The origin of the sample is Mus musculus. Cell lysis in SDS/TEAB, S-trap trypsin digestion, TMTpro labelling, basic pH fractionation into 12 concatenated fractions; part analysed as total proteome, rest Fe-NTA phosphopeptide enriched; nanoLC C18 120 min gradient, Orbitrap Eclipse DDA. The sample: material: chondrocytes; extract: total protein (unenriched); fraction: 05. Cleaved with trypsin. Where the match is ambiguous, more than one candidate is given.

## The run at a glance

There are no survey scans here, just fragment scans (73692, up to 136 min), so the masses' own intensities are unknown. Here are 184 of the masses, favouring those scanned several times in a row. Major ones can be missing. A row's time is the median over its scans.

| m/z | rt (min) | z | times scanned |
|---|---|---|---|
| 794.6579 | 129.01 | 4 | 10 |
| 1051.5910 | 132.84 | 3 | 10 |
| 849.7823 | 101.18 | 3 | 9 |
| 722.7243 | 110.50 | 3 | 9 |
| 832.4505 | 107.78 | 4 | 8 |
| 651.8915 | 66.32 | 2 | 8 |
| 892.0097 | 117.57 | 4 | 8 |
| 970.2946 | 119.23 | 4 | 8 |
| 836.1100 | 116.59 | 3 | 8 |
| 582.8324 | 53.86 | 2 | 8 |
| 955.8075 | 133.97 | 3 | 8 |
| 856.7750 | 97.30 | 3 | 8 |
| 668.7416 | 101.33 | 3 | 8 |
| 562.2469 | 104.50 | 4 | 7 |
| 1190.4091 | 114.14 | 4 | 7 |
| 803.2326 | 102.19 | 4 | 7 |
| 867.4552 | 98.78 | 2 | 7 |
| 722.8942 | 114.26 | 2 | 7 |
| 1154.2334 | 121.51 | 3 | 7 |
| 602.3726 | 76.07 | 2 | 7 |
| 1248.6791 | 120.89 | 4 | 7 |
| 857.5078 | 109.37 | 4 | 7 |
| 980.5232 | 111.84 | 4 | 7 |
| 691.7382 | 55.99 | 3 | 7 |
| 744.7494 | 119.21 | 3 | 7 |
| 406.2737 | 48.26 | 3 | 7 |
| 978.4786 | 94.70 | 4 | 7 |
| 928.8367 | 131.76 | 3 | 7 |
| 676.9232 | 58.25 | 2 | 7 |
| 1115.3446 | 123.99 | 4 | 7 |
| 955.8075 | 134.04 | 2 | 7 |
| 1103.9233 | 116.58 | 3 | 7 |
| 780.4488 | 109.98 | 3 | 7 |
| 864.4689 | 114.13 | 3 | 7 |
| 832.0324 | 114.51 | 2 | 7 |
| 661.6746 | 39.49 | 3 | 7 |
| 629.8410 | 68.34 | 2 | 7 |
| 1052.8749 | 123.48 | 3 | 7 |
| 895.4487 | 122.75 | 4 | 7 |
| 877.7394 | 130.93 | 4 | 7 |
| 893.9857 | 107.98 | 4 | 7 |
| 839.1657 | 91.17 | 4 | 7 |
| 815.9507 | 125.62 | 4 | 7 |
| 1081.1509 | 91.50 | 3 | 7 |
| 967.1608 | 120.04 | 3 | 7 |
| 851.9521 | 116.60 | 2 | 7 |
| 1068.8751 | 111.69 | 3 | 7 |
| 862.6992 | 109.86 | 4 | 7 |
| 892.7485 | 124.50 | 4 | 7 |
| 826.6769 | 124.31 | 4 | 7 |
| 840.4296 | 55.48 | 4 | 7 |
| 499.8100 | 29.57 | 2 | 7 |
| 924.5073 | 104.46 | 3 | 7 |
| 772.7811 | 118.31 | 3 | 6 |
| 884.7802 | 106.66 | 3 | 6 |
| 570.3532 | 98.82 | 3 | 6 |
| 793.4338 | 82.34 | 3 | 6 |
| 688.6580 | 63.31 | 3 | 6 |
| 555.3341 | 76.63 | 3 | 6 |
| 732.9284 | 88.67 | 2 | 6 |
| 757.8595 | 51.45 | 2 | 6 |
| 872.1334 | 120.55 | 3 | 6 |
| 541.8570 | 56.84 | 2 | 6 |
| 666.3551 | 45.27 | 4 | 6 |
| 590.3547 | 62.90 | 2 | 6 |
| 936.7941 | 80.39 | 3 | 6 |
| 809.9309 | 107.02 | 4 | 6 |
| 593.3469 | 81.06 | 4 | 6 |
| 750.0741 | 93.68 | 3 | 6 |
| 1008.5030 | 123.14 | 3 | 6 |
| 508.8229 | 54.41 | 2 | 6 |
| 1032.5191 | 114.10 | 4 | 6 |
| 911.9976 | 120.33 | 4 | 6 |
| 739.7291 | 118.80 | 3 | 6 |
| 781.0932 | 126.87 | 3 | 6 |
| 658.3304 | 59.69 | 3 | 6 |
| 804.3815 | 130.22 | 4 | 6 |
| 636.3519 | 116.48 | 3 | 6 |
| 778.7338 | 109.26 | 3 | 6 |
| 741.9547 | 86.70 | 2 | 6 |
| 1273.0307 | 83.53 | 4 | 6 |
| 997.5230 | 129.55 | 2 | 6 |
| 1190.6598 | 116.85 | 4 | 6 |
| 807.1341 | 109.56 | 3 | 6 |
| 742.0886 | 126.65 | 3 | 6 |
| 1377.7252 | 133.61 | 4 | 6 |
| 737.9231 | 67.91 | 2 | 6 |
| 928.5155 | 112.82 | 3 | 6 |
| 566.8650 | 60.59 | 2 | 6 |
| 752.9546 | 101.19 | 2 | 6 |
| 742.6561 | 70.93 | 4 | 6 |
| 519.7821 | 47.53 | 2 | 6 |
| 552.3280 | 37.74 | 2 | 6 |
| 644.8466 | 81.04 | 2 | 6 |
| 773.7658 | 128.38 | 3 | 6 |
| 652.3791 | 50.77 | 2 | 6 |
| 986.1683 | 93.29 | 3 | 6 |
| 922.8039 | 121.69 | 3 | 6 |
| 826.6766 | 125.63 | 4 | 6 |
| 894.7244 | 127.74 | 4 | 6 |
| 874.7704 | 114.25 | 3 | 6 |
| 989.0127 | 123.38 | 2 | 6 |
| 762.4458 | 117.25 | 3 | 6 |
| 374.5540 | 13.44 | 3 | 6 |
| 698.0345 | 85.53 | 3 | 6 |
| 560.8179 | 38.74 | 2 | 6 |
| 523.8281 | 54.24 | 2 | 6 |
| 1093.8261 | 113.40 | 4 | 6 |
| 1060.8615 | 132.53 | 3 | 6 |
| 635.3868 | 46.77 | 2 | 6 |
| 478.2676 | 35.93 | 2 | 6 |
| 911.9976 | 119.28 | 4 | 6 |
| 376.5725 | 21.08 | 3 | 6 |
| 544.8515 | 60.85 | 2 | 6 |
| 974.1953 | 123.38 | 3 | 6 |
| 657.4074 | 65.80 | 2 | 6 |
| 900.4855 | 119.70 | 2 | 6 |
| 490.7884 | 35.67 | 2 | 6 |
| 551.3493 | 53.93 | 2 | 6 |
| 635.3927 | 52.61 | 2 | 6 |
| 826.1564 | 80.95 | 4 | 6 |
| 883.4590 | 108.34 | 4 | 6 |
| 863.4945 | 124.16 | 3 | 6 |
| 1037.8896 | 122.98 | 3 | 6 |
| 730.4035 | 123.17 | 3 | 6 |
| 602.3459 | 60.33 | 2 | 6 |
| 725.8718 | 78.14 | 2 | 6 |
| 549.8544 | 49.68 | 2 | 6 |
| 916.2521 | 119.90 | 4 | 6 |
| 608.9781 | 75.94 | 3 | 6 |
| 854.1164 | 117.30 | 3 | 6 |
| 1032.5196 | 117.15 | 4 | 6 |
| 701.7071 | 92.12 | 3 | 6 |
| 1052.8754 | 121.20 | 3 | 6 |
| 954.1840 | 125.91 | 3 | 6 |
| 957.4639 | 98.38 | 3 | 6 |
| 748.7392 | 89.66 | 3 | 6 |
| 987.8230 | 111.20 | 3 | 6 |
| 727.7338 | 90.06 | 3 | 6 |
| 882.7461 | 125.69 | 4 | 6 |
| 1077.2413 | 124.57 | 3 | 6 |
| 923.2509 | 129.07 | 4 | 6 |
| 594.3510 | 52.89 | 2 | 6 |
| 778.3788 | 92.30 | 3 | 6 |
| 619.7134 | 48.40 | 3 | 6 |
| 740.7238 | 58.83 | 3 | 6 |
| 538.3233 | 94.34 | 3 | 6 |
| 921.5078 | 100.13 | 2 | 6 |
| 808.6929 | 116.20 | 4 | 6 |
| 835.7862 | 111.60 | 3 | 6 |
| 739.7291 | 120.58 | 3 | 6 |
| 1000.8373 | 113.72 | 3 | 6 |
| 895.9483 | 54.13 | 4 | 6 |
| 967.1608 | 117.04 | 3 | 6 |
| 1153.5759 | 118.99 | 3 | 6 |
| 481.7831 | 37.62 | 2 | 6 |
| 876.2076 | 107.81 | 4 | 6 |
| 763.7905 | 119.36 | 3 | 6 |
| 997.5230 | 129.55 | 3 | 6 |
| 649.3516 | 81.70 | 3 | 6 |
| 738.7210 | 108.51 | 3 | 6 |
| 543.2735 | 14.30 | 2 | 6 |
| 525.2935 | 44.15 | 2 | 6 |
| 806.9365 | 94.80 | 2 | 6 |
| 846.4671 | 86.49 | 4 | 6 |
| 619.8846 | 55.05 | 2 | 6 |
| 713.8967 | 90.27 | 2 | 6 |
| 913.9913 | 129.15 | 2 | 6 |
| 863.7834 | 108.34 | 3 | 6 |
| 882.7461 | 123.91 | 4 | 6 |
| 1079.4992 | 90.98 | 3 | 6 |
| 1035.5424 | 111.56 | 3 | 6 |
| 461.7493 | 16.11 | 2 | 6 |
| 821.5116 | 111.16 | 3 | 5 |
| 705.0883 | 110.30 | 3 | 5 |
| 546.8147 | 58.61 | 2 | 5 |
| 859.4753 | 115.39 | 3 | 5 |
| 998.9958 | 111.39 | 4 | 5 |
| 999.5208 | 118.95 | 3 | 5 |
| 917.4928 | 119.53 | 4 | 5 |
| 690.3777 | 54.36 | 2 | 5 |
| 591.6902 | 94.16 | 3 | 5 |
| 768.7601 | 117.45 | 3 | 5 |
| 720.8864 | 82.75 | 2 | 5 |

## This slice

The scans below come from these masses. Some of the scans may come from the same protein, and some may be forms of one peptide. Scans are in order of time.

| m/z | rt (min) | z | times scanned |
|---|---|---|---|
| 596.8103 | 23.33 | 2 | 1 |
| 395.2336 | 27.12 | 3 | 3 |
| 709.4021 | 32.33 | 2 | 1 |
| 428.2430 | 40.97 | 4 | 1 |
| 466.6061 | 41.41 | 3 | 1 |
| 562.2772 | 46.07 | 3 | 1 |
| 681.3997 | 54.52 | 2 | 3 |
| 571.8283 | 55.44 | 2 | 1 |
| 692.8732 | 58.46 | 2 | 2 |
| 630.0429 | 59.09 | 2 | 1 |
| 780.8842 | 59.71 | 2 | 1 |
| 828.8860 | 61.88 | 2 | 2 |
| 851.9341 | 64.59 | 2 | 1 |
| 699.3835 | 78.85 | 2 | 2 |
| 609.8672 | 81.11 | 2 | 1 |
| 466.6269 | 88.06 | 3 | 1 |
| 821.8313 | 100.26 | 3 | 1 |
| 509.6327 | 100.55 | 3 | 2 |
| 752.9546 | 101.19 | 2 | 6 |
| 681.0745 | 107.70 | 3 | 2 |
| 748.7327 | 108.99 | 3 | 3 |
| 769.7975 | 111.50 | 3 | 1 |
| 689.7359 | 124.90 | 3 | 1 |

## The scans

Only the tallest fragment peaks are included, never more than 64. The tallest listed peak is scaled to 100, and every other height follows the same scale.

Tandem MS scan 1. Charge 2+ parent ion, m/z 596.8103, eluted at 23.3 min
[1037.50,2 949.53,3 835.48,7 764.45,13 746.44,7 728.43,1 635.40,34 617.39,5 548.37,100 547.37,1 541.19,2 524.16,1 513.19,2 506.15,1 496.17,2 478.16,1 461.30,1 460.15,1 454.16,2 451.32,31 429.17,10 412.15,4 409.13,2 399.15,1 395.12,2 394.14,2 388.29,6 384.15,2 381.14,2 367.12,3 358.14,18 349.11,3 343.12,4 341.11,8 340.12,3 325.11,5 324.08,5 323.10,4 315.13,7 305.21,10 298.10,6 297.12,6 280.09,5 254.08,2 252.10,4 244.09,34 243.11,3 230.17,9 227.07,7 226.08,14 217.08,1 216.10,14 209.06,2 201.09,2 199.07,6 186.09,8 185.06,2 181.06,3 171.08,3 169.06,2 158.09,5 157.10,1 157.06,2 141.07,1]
Sequences that fit: {"NENAESPK[TMTpro]": "99%"}
Source protein: RNA-binding protein 28 (Rbm28, Q8CGC6)
Peak annotations: int(NA-CO) (158.09) | int(NA) (186.09) | int(ES-H2O) (199.07) | int(AE) (201.09) | a2 (216.10) | int(ES) (217.08) | b2-H2O (226.08) | b2-NH3 (227.07) | b2 (244.09) | int(ENA-H2O) (297.12) | cleaved tag (305.21) | int(ENA) (315.13) | b3-H2O (340.12) | b3-NH3 (341.11) | b3 (358.14) | b4-NH3 (412.15) | b4 (429.17) | y1 (451.32) | b5-NH3 (541.19) | y2 (548.37) | y3-H2O (617.39) | y3 (635.40) | y4-H2O (746.44) | y4 (764.45) | y5 (835.48) | y6 (949.53)

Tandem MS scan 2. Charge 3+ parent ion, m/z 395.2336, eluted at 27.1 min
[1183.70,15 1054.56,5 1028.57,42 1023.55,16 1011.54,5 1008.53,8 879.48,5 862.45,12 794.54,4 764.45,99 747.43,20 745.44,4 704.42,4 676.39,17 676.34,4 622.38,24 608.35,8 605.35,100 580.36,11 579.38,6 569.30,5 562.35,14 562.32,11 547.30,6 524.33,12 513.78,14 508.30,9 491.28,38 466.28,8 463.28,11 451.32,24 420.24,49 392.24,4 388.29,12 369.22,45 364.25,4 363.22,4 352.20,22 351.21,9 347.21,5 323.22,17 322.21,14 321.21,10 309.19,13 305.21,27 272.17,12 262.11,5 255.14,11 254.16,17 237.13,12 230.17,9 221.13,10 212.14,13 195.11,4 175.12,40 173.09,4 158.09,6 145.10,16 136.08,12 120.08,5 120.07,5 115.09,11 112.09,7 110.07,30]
Sequences that fit: {"[TMTpro]-DAAPRPPR": "99%"}
Source protein: Protein C-mannosyl-transferase DPY19L1 (Dpy19l1, A6X919)
Peak annotations: imm. R-NH3 (112.09) | y1-NH3 (158.09) | y1 (175.12) | int(PP) (195.11) | y2-H2O (254.16) | y2-NH3 (255.14) | y2 (272.17) | cleaved tag (305.21) | y6++ (347.21) | y3-H2O (351.21) | y3-NH3 (352.20) | y3 (369.22) | a1 (392.24) | b1 (420.24) | a2 (463.28) | b2 (491.28) | y4-NH3 (508.30) | b3 (562.32) | y5-NH3 (605.35) | y5 (622.38) | y6-NH3 (676.39) | y7-NH3 (747.43) | y7 (764.45)

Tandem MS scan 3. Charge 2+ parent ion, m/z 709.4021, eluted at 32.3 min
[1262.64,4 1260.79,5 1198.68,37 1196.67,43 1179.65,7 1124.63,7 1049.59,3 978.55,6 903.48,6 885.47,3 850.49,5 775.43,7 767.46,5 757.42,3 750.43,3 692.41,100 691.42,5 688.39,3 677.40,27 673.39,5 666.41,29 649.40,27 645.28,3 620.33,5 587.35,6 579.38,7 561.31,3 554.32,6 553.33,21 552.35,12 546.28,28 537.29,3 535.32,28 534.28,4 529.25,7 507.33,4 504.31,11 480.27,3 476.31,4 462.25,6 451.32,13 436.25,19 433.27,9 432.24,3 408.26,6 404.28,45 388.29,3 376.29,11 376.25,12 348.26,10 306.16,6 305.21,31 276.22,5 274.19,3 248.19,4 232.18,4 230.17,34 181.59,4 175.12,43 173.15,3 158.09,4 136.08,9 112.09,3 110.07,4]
Sequences that fit: {"[TMTpro]-AGAM[Oxidation]TSQK[TMTpro]": "90%"}
Source protein: Alkaline phosphatase, tissue-nonspecific isozyme (Alpl, P09242)
Peak annotations: cleaved tag (305.21) | a1 (348.26) | b1 (376.25) | b2 (433.27) | y1 (451.32) | a3 (476.31) | b3 (504.31) | y2 (579.38) | b4-CH4SO (587.35) | y3 (666.41) | p-CH4SO++ (677.40) | b5-CH4SO (688.39) | y4-NH3 (750.43) | y4 (767.46) | b6-CH4SO (775.43) | y5-CH4SO (850.49) | b7-CH4SO (903.48) | y7-CH4SO (978.55)

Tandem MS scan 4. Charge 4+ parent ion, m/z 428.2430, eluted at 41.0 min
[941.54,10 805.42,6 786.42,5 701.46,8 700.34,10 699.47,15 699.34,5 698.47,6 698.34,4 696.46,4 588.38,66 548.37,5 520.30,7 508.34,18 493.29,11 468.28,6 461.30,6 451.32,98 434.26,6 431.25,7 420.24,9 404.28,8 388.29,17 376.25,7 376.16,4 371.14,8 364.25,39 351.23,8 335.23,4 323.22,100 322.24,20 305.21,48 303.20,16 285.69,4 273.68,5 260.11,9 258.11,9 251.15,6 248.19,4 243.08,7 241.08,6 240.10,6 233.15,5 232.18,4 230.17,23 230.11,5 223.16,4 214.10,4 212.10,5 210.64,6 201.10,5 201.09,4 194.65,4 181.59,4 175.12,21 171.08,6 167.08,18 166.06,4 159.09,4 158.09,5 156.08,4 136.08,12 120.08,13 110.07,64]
Sequences that fit: {"[TMTpro]-TSQMQELHK[TMTpro]": "90%"}
Source protein: U4/U6 small nuclear ribonucleoprotein Prp4 (Prpf4, Q9DAW6)
Peak annotations: imm. H (110.07) | cleaved tag (305.21) | y3++ (351.23) | y1 (451.32) | b2 (493.29) | y2 (588.38) | y3 (701.46) | y5-NH3 (941.54)

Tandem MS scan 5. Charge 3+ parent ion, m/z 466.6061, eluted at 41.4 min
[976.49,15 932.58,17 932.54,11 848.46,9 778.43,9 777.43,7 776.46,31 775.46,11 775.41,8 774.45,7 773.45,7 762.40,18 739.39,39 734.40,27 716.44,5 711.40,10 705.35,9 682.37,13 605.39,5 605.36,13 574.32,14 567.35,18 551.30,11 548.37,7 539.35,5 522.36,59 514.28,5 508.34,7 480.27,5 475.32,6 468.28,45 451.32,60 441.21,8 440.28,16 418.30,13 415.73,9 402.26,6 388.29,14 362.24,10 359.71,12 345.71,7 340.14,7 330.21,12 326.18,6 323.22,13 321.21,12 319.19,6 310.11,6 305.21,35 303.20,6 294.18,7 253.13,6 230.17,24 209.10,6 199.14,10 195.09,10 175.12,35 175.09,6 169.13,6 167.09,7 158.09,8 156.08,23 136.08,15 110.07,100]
Sequences that fit: {"[TMTpro]-YVN[Deamidated]GHAK[TMTpro]": "99%"}
Source protein: Ubiquitin carboxyl-terminal hydrolase 3 (Usp3, Q91W36)
Peak annotations: imm. H (110.07) | imm. Y (136.08) | cleaved tag (305.21) | int(N[Deamidated]GH) (310.11) | y3++ (330.21) | a1 (440.28) | y1 (451.32) | b1 (468.28) | y2 (522.36) | a2 (539.35) | b2 (567.35) | b3 (682.37) | a4 (711.40) | y4 (716.44) | b4 (739.39)

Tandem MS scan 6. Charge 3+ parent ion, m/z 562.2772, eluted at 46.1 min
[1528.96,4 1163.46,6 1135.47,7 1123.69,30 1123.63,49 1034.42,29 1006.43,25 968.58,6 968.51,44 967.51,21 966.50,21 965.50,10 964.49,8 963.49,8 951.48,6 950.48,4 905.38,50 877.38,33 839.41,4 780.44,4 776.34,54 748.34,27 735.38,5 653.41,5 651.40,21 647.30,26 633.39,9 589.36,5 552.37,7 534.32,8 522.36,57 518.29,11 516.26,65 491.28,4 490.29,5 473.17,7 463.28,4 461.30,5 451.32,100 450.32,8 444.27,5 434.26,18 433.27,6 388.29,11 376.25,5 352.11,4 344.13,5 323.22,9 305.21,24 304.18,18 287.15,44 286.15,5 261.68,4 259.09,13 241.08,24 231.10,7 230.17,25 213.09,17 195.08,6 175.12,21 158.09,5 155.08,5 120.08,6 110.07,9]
Sequences that fit: {"FRPDMEEEEAK[TMTpro]": "99%"}
Source protein: Proteasome subunit beta type-7 (Psmb7, P70195)
Peak annotations: imm. F (120.08) | int(PD) (213.09) | int(EE-CO) (231.10) | int(EE-H2O) (241.08) | int(EE) (259.09) | y2++ (261.68) | b2-NH3 (287.15) | b2 (304.18) | cleaved tag (305.21) | int(PDM) (344.13) | y1 (451.32) | int(PDME) (473.17) | b4 (516.26) | y2 (522.36) | y3-H2O (633.39) | b5 (647.30) | y3 (651.40) | a6 (748.34) | b6 (776.34) | y4 (780.44) | a7 (877.38) | b7 (905.38) | a8 (1006.43) | b8 (1034.42) | a9 (1135.47) | b9 (1163.46)

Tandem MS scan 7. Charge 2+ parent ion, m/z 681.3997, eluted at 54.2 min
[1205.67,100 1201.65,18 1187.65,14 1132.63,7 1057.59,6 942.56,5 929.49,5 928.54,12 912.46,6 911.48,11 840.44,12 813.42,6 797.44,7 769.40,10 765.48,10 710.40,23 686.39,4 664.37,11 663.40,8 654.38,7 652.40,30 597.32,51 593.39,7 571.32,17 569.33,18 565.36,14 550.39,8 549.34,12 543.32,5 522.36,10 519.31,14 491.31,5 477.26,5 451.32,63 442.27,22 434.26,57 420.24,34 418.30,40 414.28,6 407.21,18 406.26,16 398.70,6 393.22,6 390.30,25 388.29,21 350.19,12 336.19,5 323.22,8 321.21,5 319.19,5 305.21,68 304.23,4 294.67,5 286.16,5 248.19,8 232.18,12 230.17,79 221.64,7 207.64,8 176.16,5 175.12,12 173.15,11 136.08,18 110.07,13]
Sequences that fit: {"[TMTpro]-DVYSAAK[TMTpro]": "99%"}
Source protein: Influenza virus NS1A-binding protein homolog (Ivns1abp, Q920Q8)
Peak annotations: imm. Y (136.08) | cleaved tag (305.21) | b1 (420.24) | y1 (451.32) | a2 (491.31) | b2 (519.31) | y2 (522.36) | y3 (593.39) | a3 (654.38) | y4-NH3 (663.40) | b3-H2O (664.37) | b4 (769.40) | b5 (840.44) | b6 (911.48) | y6 (942.56)

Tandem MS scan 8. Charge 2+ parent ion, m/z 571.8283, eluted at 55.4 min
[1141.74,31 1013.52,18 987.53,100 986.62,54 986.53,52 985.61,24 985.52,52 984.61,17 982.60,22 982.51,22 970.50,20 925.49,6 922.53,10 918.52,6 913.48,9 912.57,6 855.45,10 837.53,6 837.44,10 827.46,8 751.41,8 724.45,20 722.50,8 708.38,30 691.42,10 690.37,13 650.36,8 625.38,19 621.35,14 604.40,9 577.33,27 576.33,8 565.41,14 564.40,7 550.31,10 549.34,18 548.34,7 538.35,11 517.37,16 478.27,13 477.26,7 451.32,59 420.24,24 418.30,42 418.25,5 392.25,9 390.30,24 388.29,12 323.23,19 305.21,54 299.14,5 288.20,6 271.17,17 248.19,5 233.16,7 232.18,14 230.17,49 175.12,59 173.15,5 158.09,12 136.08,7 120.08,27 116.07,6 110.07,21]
Sequences that fit: {"[TMTpro]-STGASFIR": "99%"}
Source protein: Unconventional myosin-VI (Myo6, Q64331)
Peak annotations: imm. F (120.08) | y1-NH3 (158.09) | y1 (175.12) | y2-NH3 (271.17) | y2 (288.20) | cleaved tag (305.21) | b1 (392.25) | y3-NH3 (418.25) | b3 (550.31) | b4 (621.35) | y6 (650.36) | b5-H2O (690.37) | b5 (708.38) | y7 (751.41) | a6 (827.46) | b6-H2O (837.44) | b6 (855.45)

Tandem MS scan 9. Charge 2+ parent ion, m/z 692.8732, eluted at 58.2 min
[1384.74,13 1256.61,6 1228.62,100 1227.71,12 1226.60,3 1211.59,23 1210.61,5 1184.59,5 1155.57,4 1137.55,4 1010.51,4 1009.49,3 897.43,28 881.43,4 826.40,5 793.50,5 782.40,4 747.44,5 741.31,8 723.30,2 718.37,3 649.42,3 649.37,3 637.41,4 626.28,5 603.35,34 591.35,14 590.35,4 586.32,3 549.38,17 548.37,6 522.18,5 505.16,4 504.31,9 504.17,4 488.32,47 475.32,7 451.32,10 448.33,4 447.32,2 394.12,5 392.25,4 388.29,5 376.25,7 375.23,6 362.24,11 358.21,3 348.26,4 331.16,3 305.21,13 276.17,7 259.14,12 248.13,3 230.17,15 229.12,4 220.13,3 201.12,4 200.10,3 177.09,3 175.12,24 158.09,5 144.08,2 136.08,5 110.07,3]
Sequences that fit: {"[TMTpro]-AQYDDIVTR": "99%"}
Peak annotations: imm. Y (136.08) | y1-NH3 (158.09) | y1 (175.12) | y2-NH3 (259.14) | y2 (276.17) | cleaved tag (305.21) | a1 (348.26) | y3-NH3 (358.21) | y3 (375.23) | b1 (376.25) | int(YDD) (394.12) | y4 (488.32) | b2 (504.31) | int(QYDD) (522.18) | y5-NH3 (586.32) | y5 (603.35) | y6 (718.37) | b4 (782.40) | y7 (881.43) | b5 (897.43) | y8 (1009.49) | b6 (1010.51) | p (1384.74)

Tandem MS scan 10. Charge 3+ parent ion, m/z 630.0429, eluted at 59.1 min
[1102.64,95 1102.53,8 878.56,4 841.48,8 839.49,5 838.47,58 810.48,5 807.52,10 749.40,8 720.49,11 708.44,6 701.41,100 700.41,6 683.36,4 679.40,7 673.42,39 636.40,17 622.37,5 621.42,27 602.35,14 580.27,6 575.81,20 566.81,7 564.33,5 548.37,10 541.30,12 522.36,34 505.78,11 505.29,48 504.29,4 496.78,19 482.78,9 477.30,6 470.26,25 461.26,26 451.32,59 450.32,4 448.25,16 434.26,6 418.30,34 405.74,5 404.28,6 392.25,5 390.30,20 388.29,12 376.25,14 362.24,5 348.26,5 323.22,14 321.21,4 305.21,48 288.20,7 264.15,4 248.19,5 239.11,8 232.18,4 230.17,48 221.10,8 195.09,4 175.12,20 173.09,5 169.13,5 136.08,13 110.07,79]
Sequences that fit: {"[TMTpro]-AEPVHTAASVVAK[TMTpro]": "99%"}
Source protein: Mitogen-activated protein kinase 7 (Mapk7, Q9WVS8)
Peak annotations: imm. H (110.07) | int(TA) (173.09) | int(HT-H2O) (221.10) | int(HT) (239.11) | cleaved tag (305.21) | a1 (348.26) | b1 (376.25) | y1 (451.32) | b6-H2O++ (461.26) | b6++ (470.26) | a2 (477.30) | b7-H2O++ (496.78) | b2 (505.29) | b7++ (505.78) | y2 (522.36) | b8++ (541.30) | b9-H2O++ (575.81) | b3 (602.35) | y3 (621.42) | a4 (673.42) | b4 (701.41) | y4 (720.49) | y5 (807.52) | a5 (810.48) | b5 (838.47) | y6 (878.56)

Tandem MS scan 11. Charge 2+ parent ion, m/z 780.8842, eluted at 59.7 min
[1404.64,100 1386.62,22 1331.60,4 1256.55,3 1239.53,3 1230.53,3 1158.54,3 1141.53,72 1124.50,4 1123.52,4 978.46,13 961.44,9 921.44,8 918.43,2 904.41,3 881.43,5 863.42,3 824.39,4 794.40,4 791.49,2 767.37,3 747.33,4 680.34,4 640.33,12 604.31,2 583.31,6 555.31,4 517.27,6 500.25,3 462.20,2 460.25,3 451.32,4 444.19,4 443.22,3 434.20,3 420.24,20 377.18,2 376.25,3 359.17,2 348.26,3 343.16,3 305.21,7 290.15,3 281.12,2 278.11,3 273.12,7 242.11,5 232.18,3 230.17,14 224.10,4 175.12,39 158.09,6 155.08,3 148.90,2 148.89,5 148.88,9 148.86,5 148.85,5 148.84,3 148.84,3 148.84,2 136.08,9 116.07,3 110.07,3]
Sequences that fit: {"[TMTpro]-DYGPGSYGGLDR": "99%"}
Source protein: DBIRD complex subunit ZNF326 (Znf326, O88291)
Peak annotations: imm. Y (136.08) | int(GP) (155.08) | y1-NH3 (158.09) | y1 (175.12) | int(PGS-H2O) (224.10) | int(PGS) (242.11) | y2-NH3 (273.12) | int(YGG) (278.11) | y2 (290.15) | cleaved tag (305.21) | int(GGLD) (343.16) | b1 (420.24) | y4-NH3 (443.22) | y4 (460.25) | int(PGSYG) (462.20) | y5-NH3 (500.25) | y5 (517.27) | a2 (555.31) | b2 (583.31) | b3 (640.33) | y6 (680.34) | y7 (767.37) | b5 (794.40) | y8 (824.39) | b6-H2O (863.42) | b6 (881.43) | y9-NH3 (904.41) | y9 (921.44) | y10-NH3 (961.44) | y10 (978.46) | y11-H2O (1123.52) | y11-NH3 (1124.50) | y11 (1141.53) | b9 (1158.54)

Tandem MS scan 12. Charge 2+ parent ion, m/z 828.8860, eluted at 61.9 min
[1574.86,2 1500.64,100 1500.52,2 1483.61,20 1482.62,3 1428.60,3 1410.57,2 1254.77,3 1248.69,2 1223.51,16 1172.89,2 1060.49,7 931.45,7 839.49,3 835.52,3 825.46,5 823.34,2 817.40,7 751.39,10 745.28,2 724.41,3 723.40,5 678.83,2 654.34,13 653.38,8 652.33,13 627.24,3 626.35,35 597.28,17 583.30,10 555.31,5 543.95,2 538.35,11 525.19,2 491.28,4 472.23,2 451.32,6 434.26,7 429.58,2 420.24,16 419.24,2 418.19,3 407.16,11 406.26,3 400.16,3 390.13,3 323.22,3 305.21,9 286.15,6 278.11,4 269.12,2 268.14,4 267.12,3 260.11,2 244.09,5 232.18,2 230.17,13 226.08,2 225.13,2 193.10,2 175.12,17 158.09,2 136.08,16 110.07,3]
Sequences that fit: {"[TMTpro]-EGYYNEYMQR": "99%"}
Source protein: Phosphoethanolamine/phosphocholine phosphatase (Phospho1, Q8R2H9)
Peak annotations: imm. Y (136.08) | y1-NH3 (158.09) | y1 (175.12) | y2-NH3 (286.15) | cleaved tag (305.21) | a1 (406.26) | int(YNE) (407.16) | b1 (434.26) | b2 (491.28) | y4 (597.28) | a3 (626.35) | b3 (654.34) | b4 (817.40) | y6-NH3 (823.34) | b5 (931.45) | b6 (1060.49) | y9 (1223.51)

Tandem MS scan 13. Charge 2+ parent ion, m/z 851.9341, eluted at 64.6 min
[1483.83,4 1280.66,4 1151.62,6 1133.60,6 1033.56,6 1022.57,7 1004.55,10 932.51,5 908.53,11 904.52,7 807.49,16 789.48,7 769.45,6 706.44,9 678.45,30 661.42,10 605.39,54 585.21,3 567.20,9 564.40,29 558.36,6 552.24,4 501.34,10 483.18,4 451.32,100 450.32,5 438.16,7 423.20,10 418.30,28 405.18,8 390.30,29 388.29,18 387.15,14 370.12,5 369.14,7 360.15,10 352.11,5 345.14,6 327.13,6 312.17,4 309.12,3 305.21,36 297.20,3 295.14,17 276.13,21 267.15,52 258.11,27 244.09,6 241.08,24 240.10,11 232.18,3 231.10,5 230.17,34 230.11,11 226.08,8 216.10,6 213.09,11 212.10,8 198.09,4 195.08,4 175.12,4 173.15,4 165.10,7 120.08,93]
Sequences that fit: {"FFQEENTENLK[TMTpro]": "99%"}
Source protein: 26S proteasome non-ATPase regulatory subunit 12 (Psmd12, Q9D8W5)
Peak annotations: imm. F (120.08) | int(NT-H2O) (198.09) | int(TE-H2O) (213.09) | int(NT) (216.10) | int(EN-H2O) (226.08) | int(QE-CO) (230.11) | int(TE) (231.10) | int(QE-H2O) (240.10) | int(EN) (244.09) | int(QE) (258.11) | a2 (267.15) | int(FQ) (276.13) | b2 (295.14) | cleaved tag (305.21) | int(ENT-H2O) (327.13) | int(ENT) (345.14) | int(QEE-H2O) (369.14) | int(QEE) (387.15) | int(FQE) (405.18) | b3 (423.20) | y1 (451.32) | b4 (552.24) | y2 (564.40) | y3-NH3 (661.42) | y3 (678.45) | y4-H2O (789.48) | y4 (807.49) | y5 (908.53) | y6 (1022.57) | y7-H2O (1133.60) | y7 (1151.62) | y8 (1280.66)

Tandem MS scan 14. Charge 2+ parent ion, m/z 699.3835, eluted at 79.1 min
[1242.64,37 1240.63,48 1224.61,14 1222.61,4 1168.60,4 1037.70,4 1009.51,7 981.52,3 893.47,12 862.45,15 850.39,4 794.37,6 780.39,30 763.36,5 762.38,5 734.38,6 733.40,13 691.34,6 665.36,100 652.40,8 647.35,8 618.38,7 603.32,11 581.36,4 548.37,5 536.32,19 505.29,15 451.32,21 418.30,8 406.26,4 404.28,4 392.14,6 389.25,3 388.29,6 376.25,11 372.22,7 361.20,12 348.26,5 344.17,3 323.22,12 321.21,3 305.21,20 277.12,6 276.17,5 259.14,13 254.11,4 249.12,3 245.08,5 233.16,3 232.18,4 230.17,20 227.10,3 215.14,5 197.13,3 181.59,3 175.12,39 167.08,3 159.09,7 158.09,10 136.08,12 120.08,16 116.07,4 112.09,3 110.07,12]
Sequences that fit: {"[TMTpro]-AELN[Deamidated]EFLTR": "99%"}
Source protein: Small ribosomal subunit protein uS3 (Rps3, P62908)
Peak annotations: imm. R-NH3 (112.09) | imm. F (120.08) | y1-NH3 (158.09) | y1 (175.12) | int(LT-H2O) (197.13) | int(LT) (215.14) | int(N[Deamidated]E) (245.08) | int(EF-CO) (249.12) | y2-NH3 (259.14) | y2 (276.17) | int(EF) (277.12) | cleaved tag (305.21) | a1 (348.26) | y3-NH3 (372.22) | b1 (376.25) | y3 (389.25) | int(N[Deamidated]EF) (392.14) | b2 (505.29) | y4 (536.32) | b3 (618.38) | y5-H2O (647.35) | y5 (665.36) | b4 (733.40) | y6-H2O (762.38) | y6-NH3 (763.36) | y6 (780.39) | b5 (862.45) | y7 (893.47) | a6 (981.52) | b6 (1009.51)

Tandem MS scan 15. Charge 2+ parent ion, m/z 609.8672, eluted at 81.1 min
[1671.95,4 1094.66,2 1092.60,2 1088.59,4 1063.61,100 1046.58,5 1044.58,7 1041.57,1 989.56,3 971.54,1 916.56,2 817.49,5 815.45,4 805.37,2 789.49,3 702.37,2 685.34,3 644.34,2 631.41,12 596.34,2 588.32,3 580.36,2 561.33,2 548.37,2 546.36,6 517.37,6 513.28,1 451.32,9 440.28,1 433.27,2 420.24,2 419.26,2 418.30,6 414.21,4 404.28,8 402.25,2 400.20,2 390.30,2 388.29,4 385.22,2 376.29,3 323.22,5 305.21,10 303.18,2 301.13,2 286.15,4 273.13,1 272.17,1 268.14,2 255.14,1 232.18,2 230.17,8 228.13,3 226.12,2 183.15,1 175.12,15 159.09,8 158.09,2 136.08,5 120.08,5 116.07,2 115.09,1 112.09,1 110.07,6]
Sequences that fit: {"[TMTpro]-VINWVQR": "99%"}
Source protein: Influenza virus NS1A-binding protein homolog (Ivns1abp, Q920Q8)
Peak annotations: imm. R-NH3 (112.09) | y1-NH3 (158.09) | imm. W (159.09) | y1 (175.12) | y2-NH3 (286.15) | y2 (303.18) | cleaved tag (305.21) | a1 (376.29) | y3-NH3 (385.22) | int(NWV) (400.20) | y3 (402.25) | b1 (404.28) | int(INW) (414.21) | int(INWV) (513.28) | b2 (517.37) | y4 (588.32) | b3 (631.41) | y5-NH3 (685.34) | y5 (702.37) | a4 (789.49) | y6 (815.45) | b4 (817.49) | b5 (916.56)

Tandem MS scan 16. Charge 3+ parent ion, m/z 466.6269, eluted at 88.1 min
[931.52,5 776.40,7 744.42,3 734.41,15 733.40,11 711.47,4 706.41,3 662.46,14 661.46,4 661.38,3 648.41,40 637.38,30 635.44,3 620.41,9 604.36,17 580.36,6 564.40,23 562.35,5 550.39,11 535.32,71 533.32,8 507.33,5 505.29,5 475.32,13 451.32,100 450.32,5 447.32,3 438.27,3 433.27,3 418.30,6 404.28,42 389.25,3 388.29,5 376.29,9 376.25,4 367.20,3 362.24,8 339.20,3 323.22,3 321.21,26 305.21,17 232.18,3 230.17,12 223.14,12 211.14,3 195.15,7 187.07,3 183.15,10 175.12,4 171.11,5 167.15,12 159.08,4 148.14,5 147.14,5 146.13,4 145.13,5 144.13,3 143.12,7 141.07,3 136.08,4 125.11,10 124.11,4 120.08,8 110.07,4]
Sequences that fit: {"[TMTpro]-VMLIGEK[TMTpro]": "98%"}
Source protein: BAG family molecular chaperone regulator 1 (Bag1, Q60739)
Peak annotations: int(IG-CO) (143.12) | int(GE-CO) (159.08) | int(IG) (171.11) | int(GE) (187.07) | cleaved tag (305.21) | a1 (376.29) | b1 (404.28) | y1 (451.32) | a2 (507.33) | b2 (535.32) | y2-H2O (562.35) | y2 (580.36) | a3 (620.41) | y3 (637.38) | b3 (648.41)

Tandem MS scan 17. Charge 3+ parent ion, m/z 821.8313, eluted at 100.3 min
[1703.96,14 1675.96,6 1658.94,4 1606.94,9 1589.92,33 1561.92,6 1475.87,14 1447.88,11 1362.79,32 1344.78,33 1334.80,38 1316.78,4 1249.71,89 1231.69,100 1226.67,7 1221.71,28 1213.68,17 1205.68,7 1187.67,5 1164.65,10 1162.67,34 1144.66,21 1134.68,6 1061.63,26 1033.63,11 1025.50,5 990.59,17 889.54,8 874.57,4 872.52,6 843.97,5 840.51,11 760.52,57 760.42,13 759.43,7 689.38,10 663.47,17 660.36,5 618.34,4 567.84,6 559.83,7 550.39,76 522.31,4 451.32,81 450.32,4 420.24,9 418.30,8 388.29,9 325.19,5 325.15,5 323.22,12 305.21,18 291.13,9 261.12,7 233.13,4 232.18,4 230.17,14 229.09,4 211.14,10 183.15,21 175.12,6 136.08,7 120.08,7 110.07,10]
Sequences that fit: {"[TMTpro]-RESVLTATSILNNPIVK[TMTpro]": "99%"}
Source protein: DBIRD complex subunit ZNF326 (Znf326, O88291)
Peak annotations: int(PI-CO) (183.15) | int(PI) (211.14) | int(NN) (229.09) | cleaved tag (305.21) | int(NPI) (325.19) | y1 (451.32) | b7-H2O++ (522.31) | y2 (550.39) | b3-NH3 (660.36) | y3 (663.47) | b4-NH3 (759.43) | y4 (760.52) | b13-NH3++ (843.97) | b5-NH3 (872.52) | y5 (874.57) | b5 (889.54) | b6 (990.59) | a7 (1033.63) | b7 (1061.63) | a8 (1134.68) | b8-H2O (1144.66) | b8 (1162.67) | a9 (1221.71) | b9-H2O (1231.69) | b9 (1249.71) | a10 (1334.80) | b10-H2O (1344.78) | b10 (1362.79) | a11 (1447.88) | b11 (1475.87) | a12 (1561.92) | b12 (1589.92) | a13 (1675.96) | b13 (1703.96)

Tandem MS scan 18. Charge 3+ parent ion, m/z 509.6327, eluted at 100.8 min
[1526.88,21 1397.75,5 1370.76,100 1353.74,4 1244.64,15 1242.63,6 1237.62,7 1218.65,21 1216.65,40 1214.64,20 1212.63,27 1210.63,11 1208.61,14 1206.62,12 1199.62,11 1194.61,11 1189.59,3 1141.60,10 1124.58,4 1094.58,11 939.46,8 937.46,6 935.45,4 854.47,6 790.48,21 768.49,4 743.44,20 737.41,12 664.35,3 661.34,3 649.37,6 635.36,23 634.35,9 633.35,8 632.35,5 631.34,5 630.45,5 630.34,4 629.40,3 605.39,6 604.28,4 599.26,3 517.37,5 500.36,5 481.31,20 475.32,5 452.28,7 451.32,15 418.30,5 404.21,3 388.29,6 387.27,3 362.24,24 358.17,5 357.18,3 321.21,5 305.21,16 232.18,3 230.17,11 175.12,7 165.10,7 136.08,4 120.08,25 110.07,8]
Sequences that fit: {"[TMTpro]-FVADGIFK[TMTpro] + a sodium ion in place of a proton (+21.982 Da) (site open)": "35%", "[TMTpro]-IGGPC[Carbamidomethyl]RHRLR with an M+1 precursor": "5%", "something unlisted": "60%"}
The fragments do not clearly separate these candidates.
Source protein: Small ribosomal subunit protein uS3 (Rps3, P62908), if the peptide is right
Peak annotations (top candidate): imm. F (120.08) | cleaved tag (305.21) | y1 (451.32) | b1 (452.28) | y4 (768.49) | p (1526.88)

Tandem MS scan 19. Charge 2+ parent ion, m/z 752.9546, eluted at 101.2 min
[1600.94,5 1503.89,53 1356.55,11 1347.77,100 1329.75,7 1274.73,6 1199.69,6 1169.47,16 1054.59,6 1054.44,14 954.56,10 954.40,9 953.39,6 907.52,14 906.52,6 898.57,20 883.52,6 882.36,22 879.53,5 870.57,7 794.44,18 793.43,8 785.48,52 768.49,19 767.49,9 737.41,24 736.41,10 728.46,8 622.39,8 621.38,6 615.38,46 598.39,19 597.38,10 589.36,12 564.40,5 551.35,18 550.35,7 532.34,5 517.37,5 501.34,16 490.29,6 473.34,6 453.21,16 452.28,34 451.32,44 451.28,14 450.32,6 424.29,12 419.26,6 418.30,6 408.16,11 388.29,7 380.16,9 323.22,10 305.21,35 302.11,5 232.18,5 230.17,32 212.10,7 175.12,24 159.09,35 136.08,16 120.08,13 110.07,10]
Sequences that fit: {"[TMTpro]-FVADGIFK[TMTpro]": "99%"}
Source protein: Small ribosomal subunit protein uS3 (Rps3, P62908)
Peak annotations: imm. F (120.08) | cleaved tag (305.21) | a1 (424.29) | y1 (451.32) | b1 (452.28) | b2 (551.35) | y2 (598.39) | b3 (622.39) | b4 (737.41) | y4 (768.49) | b5 (794.44) | a6 (879.53) | y5 (883.52) | b6 (907.52) | y6 (954.56) | b7 (1054.59)

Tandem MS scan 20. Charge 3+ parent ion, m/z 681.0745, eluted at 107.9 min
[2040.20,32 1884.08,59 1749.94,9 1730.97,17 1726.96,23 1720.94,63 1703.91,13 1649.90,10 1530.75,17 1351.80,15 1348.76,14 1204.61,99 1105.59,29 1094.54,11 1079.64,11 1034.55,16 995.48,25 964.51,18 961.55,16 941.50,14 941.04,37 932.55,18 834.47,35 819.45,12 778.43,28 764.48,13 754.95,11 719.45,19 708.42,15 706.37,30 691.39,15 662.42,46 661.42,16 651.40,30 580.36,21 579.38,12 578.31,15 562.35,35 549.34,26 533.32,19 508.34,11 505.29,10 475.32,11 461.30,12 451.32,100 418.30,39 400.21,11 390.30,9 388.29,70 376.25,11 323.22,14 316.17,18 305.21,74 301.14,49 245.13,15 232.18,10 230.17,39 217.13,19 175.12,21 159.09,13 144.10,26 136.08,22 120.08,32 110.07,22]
Sequences that fit: {"[TMTpro]-LDFLRPFSVPNK[TMTpro]": "90%"}
Source protein: Proteasome subunit beta type-7 (Psmb7, P70195)
Peak annotations: imm. F (120.08) | cleaved tag (305.21) | a1 (390.30) | b1 (418.30) | y1 (451.32) | b2 (533.32) | y3 (662.42) | y10++ (754.95) | b5-NH3 (932.55)

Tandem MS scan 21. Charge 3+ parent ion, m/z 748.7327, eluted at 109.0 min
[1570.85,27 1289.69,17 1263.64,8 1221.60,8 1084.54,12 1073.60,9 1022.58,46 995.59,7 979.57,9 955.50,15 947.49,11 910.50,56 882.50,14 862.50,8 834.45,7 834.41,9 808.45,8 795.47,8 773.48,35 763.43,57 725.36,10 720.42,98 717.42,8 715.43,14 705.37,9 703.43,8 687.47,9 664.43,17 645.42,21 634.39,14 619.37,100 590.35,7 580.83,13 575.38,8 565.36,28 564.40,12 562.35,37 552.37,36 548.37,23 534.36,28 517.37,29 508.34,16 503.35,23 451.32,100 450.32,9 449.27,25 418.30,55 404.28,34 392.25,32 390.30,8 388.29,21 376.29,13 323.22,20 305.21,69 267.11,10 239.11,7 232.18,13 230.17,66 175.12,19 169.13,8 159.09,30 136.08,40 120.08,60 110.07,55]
Sequences that fit: {"[TMTpro]-VVMEFLHEC[Carbamidomethyl]MVNK[TMTpro]": "99%"}
Source protein: DBIRD complex subunit ZNF326 (Znf326, O88291)
Peak annotations: imm. H (110.07) | imm. F (120.08) | cleaved tag (305.21) | a1 (376.29) | b1 (404.28) | y1 (451.32) | b2 (503.35) | y2 (565.36) | b7++ (580.83) | b3 (634.39) | y3 (664.43) | b9++ (725.36) | b4 (763.43) | y4 (795.47) | a5 (882.50) | b5 (910.50) | y5 (955.50) | y6 (1084.54) | y7 (1221.60) | b8 (1289.69)
Probably mixed in: [TMTpro]-LVQQWNLQDNDDDQLFYTK[TMTpro], 4+, precursor 748.64. Ions: b2 (517.37) | y2 (552.37) | b3 (645.42) | y3 (715.43) | b4 (773.48) | y4 (862.50) | b6 (1073.60)

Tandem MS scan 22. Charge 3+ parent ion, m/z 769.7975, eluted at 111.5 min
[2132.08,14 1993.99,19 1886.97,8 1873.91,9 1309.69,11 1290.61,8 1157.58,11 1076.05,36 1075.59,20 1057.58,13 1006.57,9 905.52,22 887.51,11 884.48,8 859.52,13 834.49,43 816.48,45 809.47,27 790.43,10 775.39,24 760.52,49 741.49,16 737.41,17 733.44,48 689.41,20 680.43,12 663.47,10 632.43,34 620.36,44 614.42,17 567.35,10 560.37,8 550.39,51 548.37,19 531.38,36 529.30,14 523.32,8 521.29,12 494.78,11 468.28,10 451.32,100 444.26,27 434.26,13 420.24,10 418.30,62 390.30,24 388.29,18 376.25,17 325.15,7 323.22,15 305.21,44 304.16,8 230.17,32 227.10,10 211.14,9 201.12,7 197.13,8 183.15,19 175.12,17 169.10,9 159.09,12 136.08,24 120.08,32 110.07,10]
Relative to scan 17, the neutral mass is about 156.10 Da lighter. Shared peaks include scan 17's y1, y2, y3 and y4. Moved by the same mass: scan 17's b5 to 733.44 (b4 here), b6 to 834.49 (b5 here), b7 to 905.52 (b6 here), b8 to 1006.57 (b7 here).
Sequences that fit: {"[TMTpro]-ESVLTATSILNNPIVK[TMTpro]": "99%"}
Source protein: DBIRD complex subunit ZNF326 (Znf326, O88291)
Peak annotations: cleaved tag (305.21) | b1 (434.26) | y1 (451.32) | b2 (521.29) | y2 (550.39) | b3 (620.36) | y3 (663.47) | b4 (733.44) | y4 (760.52) | b5-H2O (816.48) | b5 (834.49) | b6-H2O (887.51) | b6 (905.52) | b7 (1006.57) | b8-H2O (1075.59)

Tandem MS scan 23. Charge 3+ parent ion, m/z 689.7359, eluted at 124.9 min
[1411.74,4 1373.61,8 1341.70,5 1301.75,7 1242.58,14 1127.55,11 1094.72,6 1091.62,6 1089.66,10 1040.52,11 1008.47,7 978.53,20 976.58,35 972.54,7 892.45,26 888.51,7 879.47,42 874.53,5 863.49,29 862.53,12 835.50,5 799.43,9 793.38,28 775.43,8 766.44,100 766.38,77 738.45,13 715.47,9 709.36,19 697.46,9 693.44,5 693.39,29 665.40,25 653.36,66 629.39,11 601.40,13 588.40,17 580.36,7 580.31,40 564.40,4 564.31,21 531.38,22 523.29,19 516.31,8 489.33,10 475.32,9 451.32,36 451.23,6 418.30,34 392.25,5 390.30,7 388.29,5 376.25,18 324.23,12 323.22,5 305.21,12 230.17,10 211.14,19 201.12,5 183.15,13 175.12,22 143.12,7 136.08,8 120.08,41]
Sequences that fit: {"[TMTpro]-SFNIPLLVLGGGGYTVR": "99%"}
Source protein: Histone deacetylase 3 (Hdac3, O88895)
Peak annotations: imm. F (120.08) | imm. Y (136.08) | y1 (175.12) | int(IP-CO) (183.15) | int(TV) (201.12) | int(IP) (211.14) | cleaved tag (305.21) | int(IPL) (324.23) | b1 (392.25) | b3 (653.36) | y7 (709.36) | a4 (738.45) | y8 (766.38) | b4 (766.44) | a5 (835.50) | b5 (863.49) | y9 (879.47) | b6 (976.58) | y10 (978.53) | b7 (1089.66) | y11 (1091.62) | y13 (1301.75)

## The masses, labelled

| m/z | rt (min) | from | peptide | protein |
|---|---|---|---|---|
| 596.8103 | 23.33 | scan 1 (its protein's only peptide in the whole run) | NENAESPK[TMTpro] | Rbm28 (rests on one peptide) |
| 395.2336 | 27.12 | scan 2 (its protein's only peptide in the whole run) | [TMTpro]-DAAPRPPR | Dpy19l1 (rests on one peptide) |
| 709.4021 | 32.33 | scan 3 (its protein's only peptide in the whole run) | [TMTpro]-AGAM[Oxidation]TSQK[TMTpro] | Alpl (rests on one peptide) |
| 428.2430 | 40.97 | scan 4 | [TMTpro]-TSQMQELHK[TMTpro] | Prpf4 |
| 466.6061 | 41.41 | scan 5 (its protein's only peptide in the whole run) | [TMTpro]-YVN[Deamidated]GHAK[TMTpro] | Usp3 (rests on one peptide) |
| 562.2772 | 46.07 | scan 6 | FRPDMEEEEAK[TMTpro] | Psmb7 |
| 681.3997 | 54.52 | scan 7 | [TMTpro]-DVYSAAK[TMTpro] | Ivns1abp |
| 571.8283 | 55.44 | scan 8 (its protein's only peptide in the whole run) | [TMTpro]-STGASFIR | Myo6 (rests on one peptide) |
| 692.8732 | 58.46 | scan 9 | [TMTpro]-AQYDDIVTR | - |
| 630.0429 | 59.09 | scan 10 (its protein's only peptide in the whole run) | [TMTpro]-AEPVHTAASVVAK[TMTpro] | Mapk7 (rests on one peptide) |
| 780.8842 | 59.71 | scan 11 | [TMTpro]-DYGPGSYGGLDR | Znf326 |
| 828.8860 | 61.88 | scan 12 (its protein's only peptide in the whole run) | [TMTpro]-EGYYNEYMQR | Phospho1 (rests on one peptide) |
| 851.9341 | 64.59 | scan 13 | FFQEENTENLK[TMTpro] | Psmd12 |
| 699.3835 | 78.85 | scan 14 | [TMTpro]-AELN[Deamidated]EFLTR | Rps3 |
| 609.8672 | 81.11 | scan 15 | [TMTpro]-VINWVQR | Ivns1abp |
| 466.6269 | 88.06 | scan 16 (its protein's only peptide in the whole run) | [TMTpro]-VMLIGEK[TMTpro] | Bag1 (rests on one peptide) |
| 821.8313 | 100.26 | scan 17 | [TMTpro]-RESVLTATSILNNPIVK[TMTpro] | Znf326 |
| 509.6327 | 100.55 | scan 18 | [TMTpro]-FVADGIFK[TMTpro], carrying a sodium ion in place of a proton (+21.982 Da) at an undetermined site (only a guess) | Rps3, if the peptide is right |
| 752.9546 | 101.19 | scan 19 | [TMTpro]-FVADGIFK[TMTpro] | Rps3 |
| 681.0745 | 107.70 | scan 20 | [TMTpro]-LDFLRPFSVPNK[TMTpro] | Psmb7 |
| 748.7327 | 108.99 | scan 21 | [TMTpro]-VVMEFLHEC[Carbamidomethyl]MVNK[TMTpro] | Znf326 |
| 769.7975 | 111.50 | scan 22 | [TMTpro]-ESVLTATSILNNPIVK[TMTpro] | Znf326 |
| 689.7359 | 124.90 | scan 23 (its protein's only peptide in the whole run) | [TMTpro]-SFNIPLLVLGGGGYTVR | Hdac3 (rests on one peptide) |

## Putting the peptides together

- Scans 6 and 20: 2 peptides of Proteasome subunit beta type-7 (Psmb7, P70195). These scans cover residues 185-195 and 226-237 of its 277 residues.
- Scans 7 and 15: 2 peptides of Influenza virus NS1A-binding protein homolog (Ivns1abp, Q920Q8). These scans cover residues 104-110 and 198-204 of its 642 residues.
- Scans 11, 17, 21 and 22: 4 peptides of DBIRD complex subunit ZNF326 (Znf326, O88291). These scans cover residues 25-36, 352-364 and 443-459 of its 580 residues.
- Scans 14 and 19: 2 peptides of Small ribosomal subunit protein uS3 (Rps3, P62908). These scans cover residues 11-27 of its 243 residues. Scan 18 may belong here too.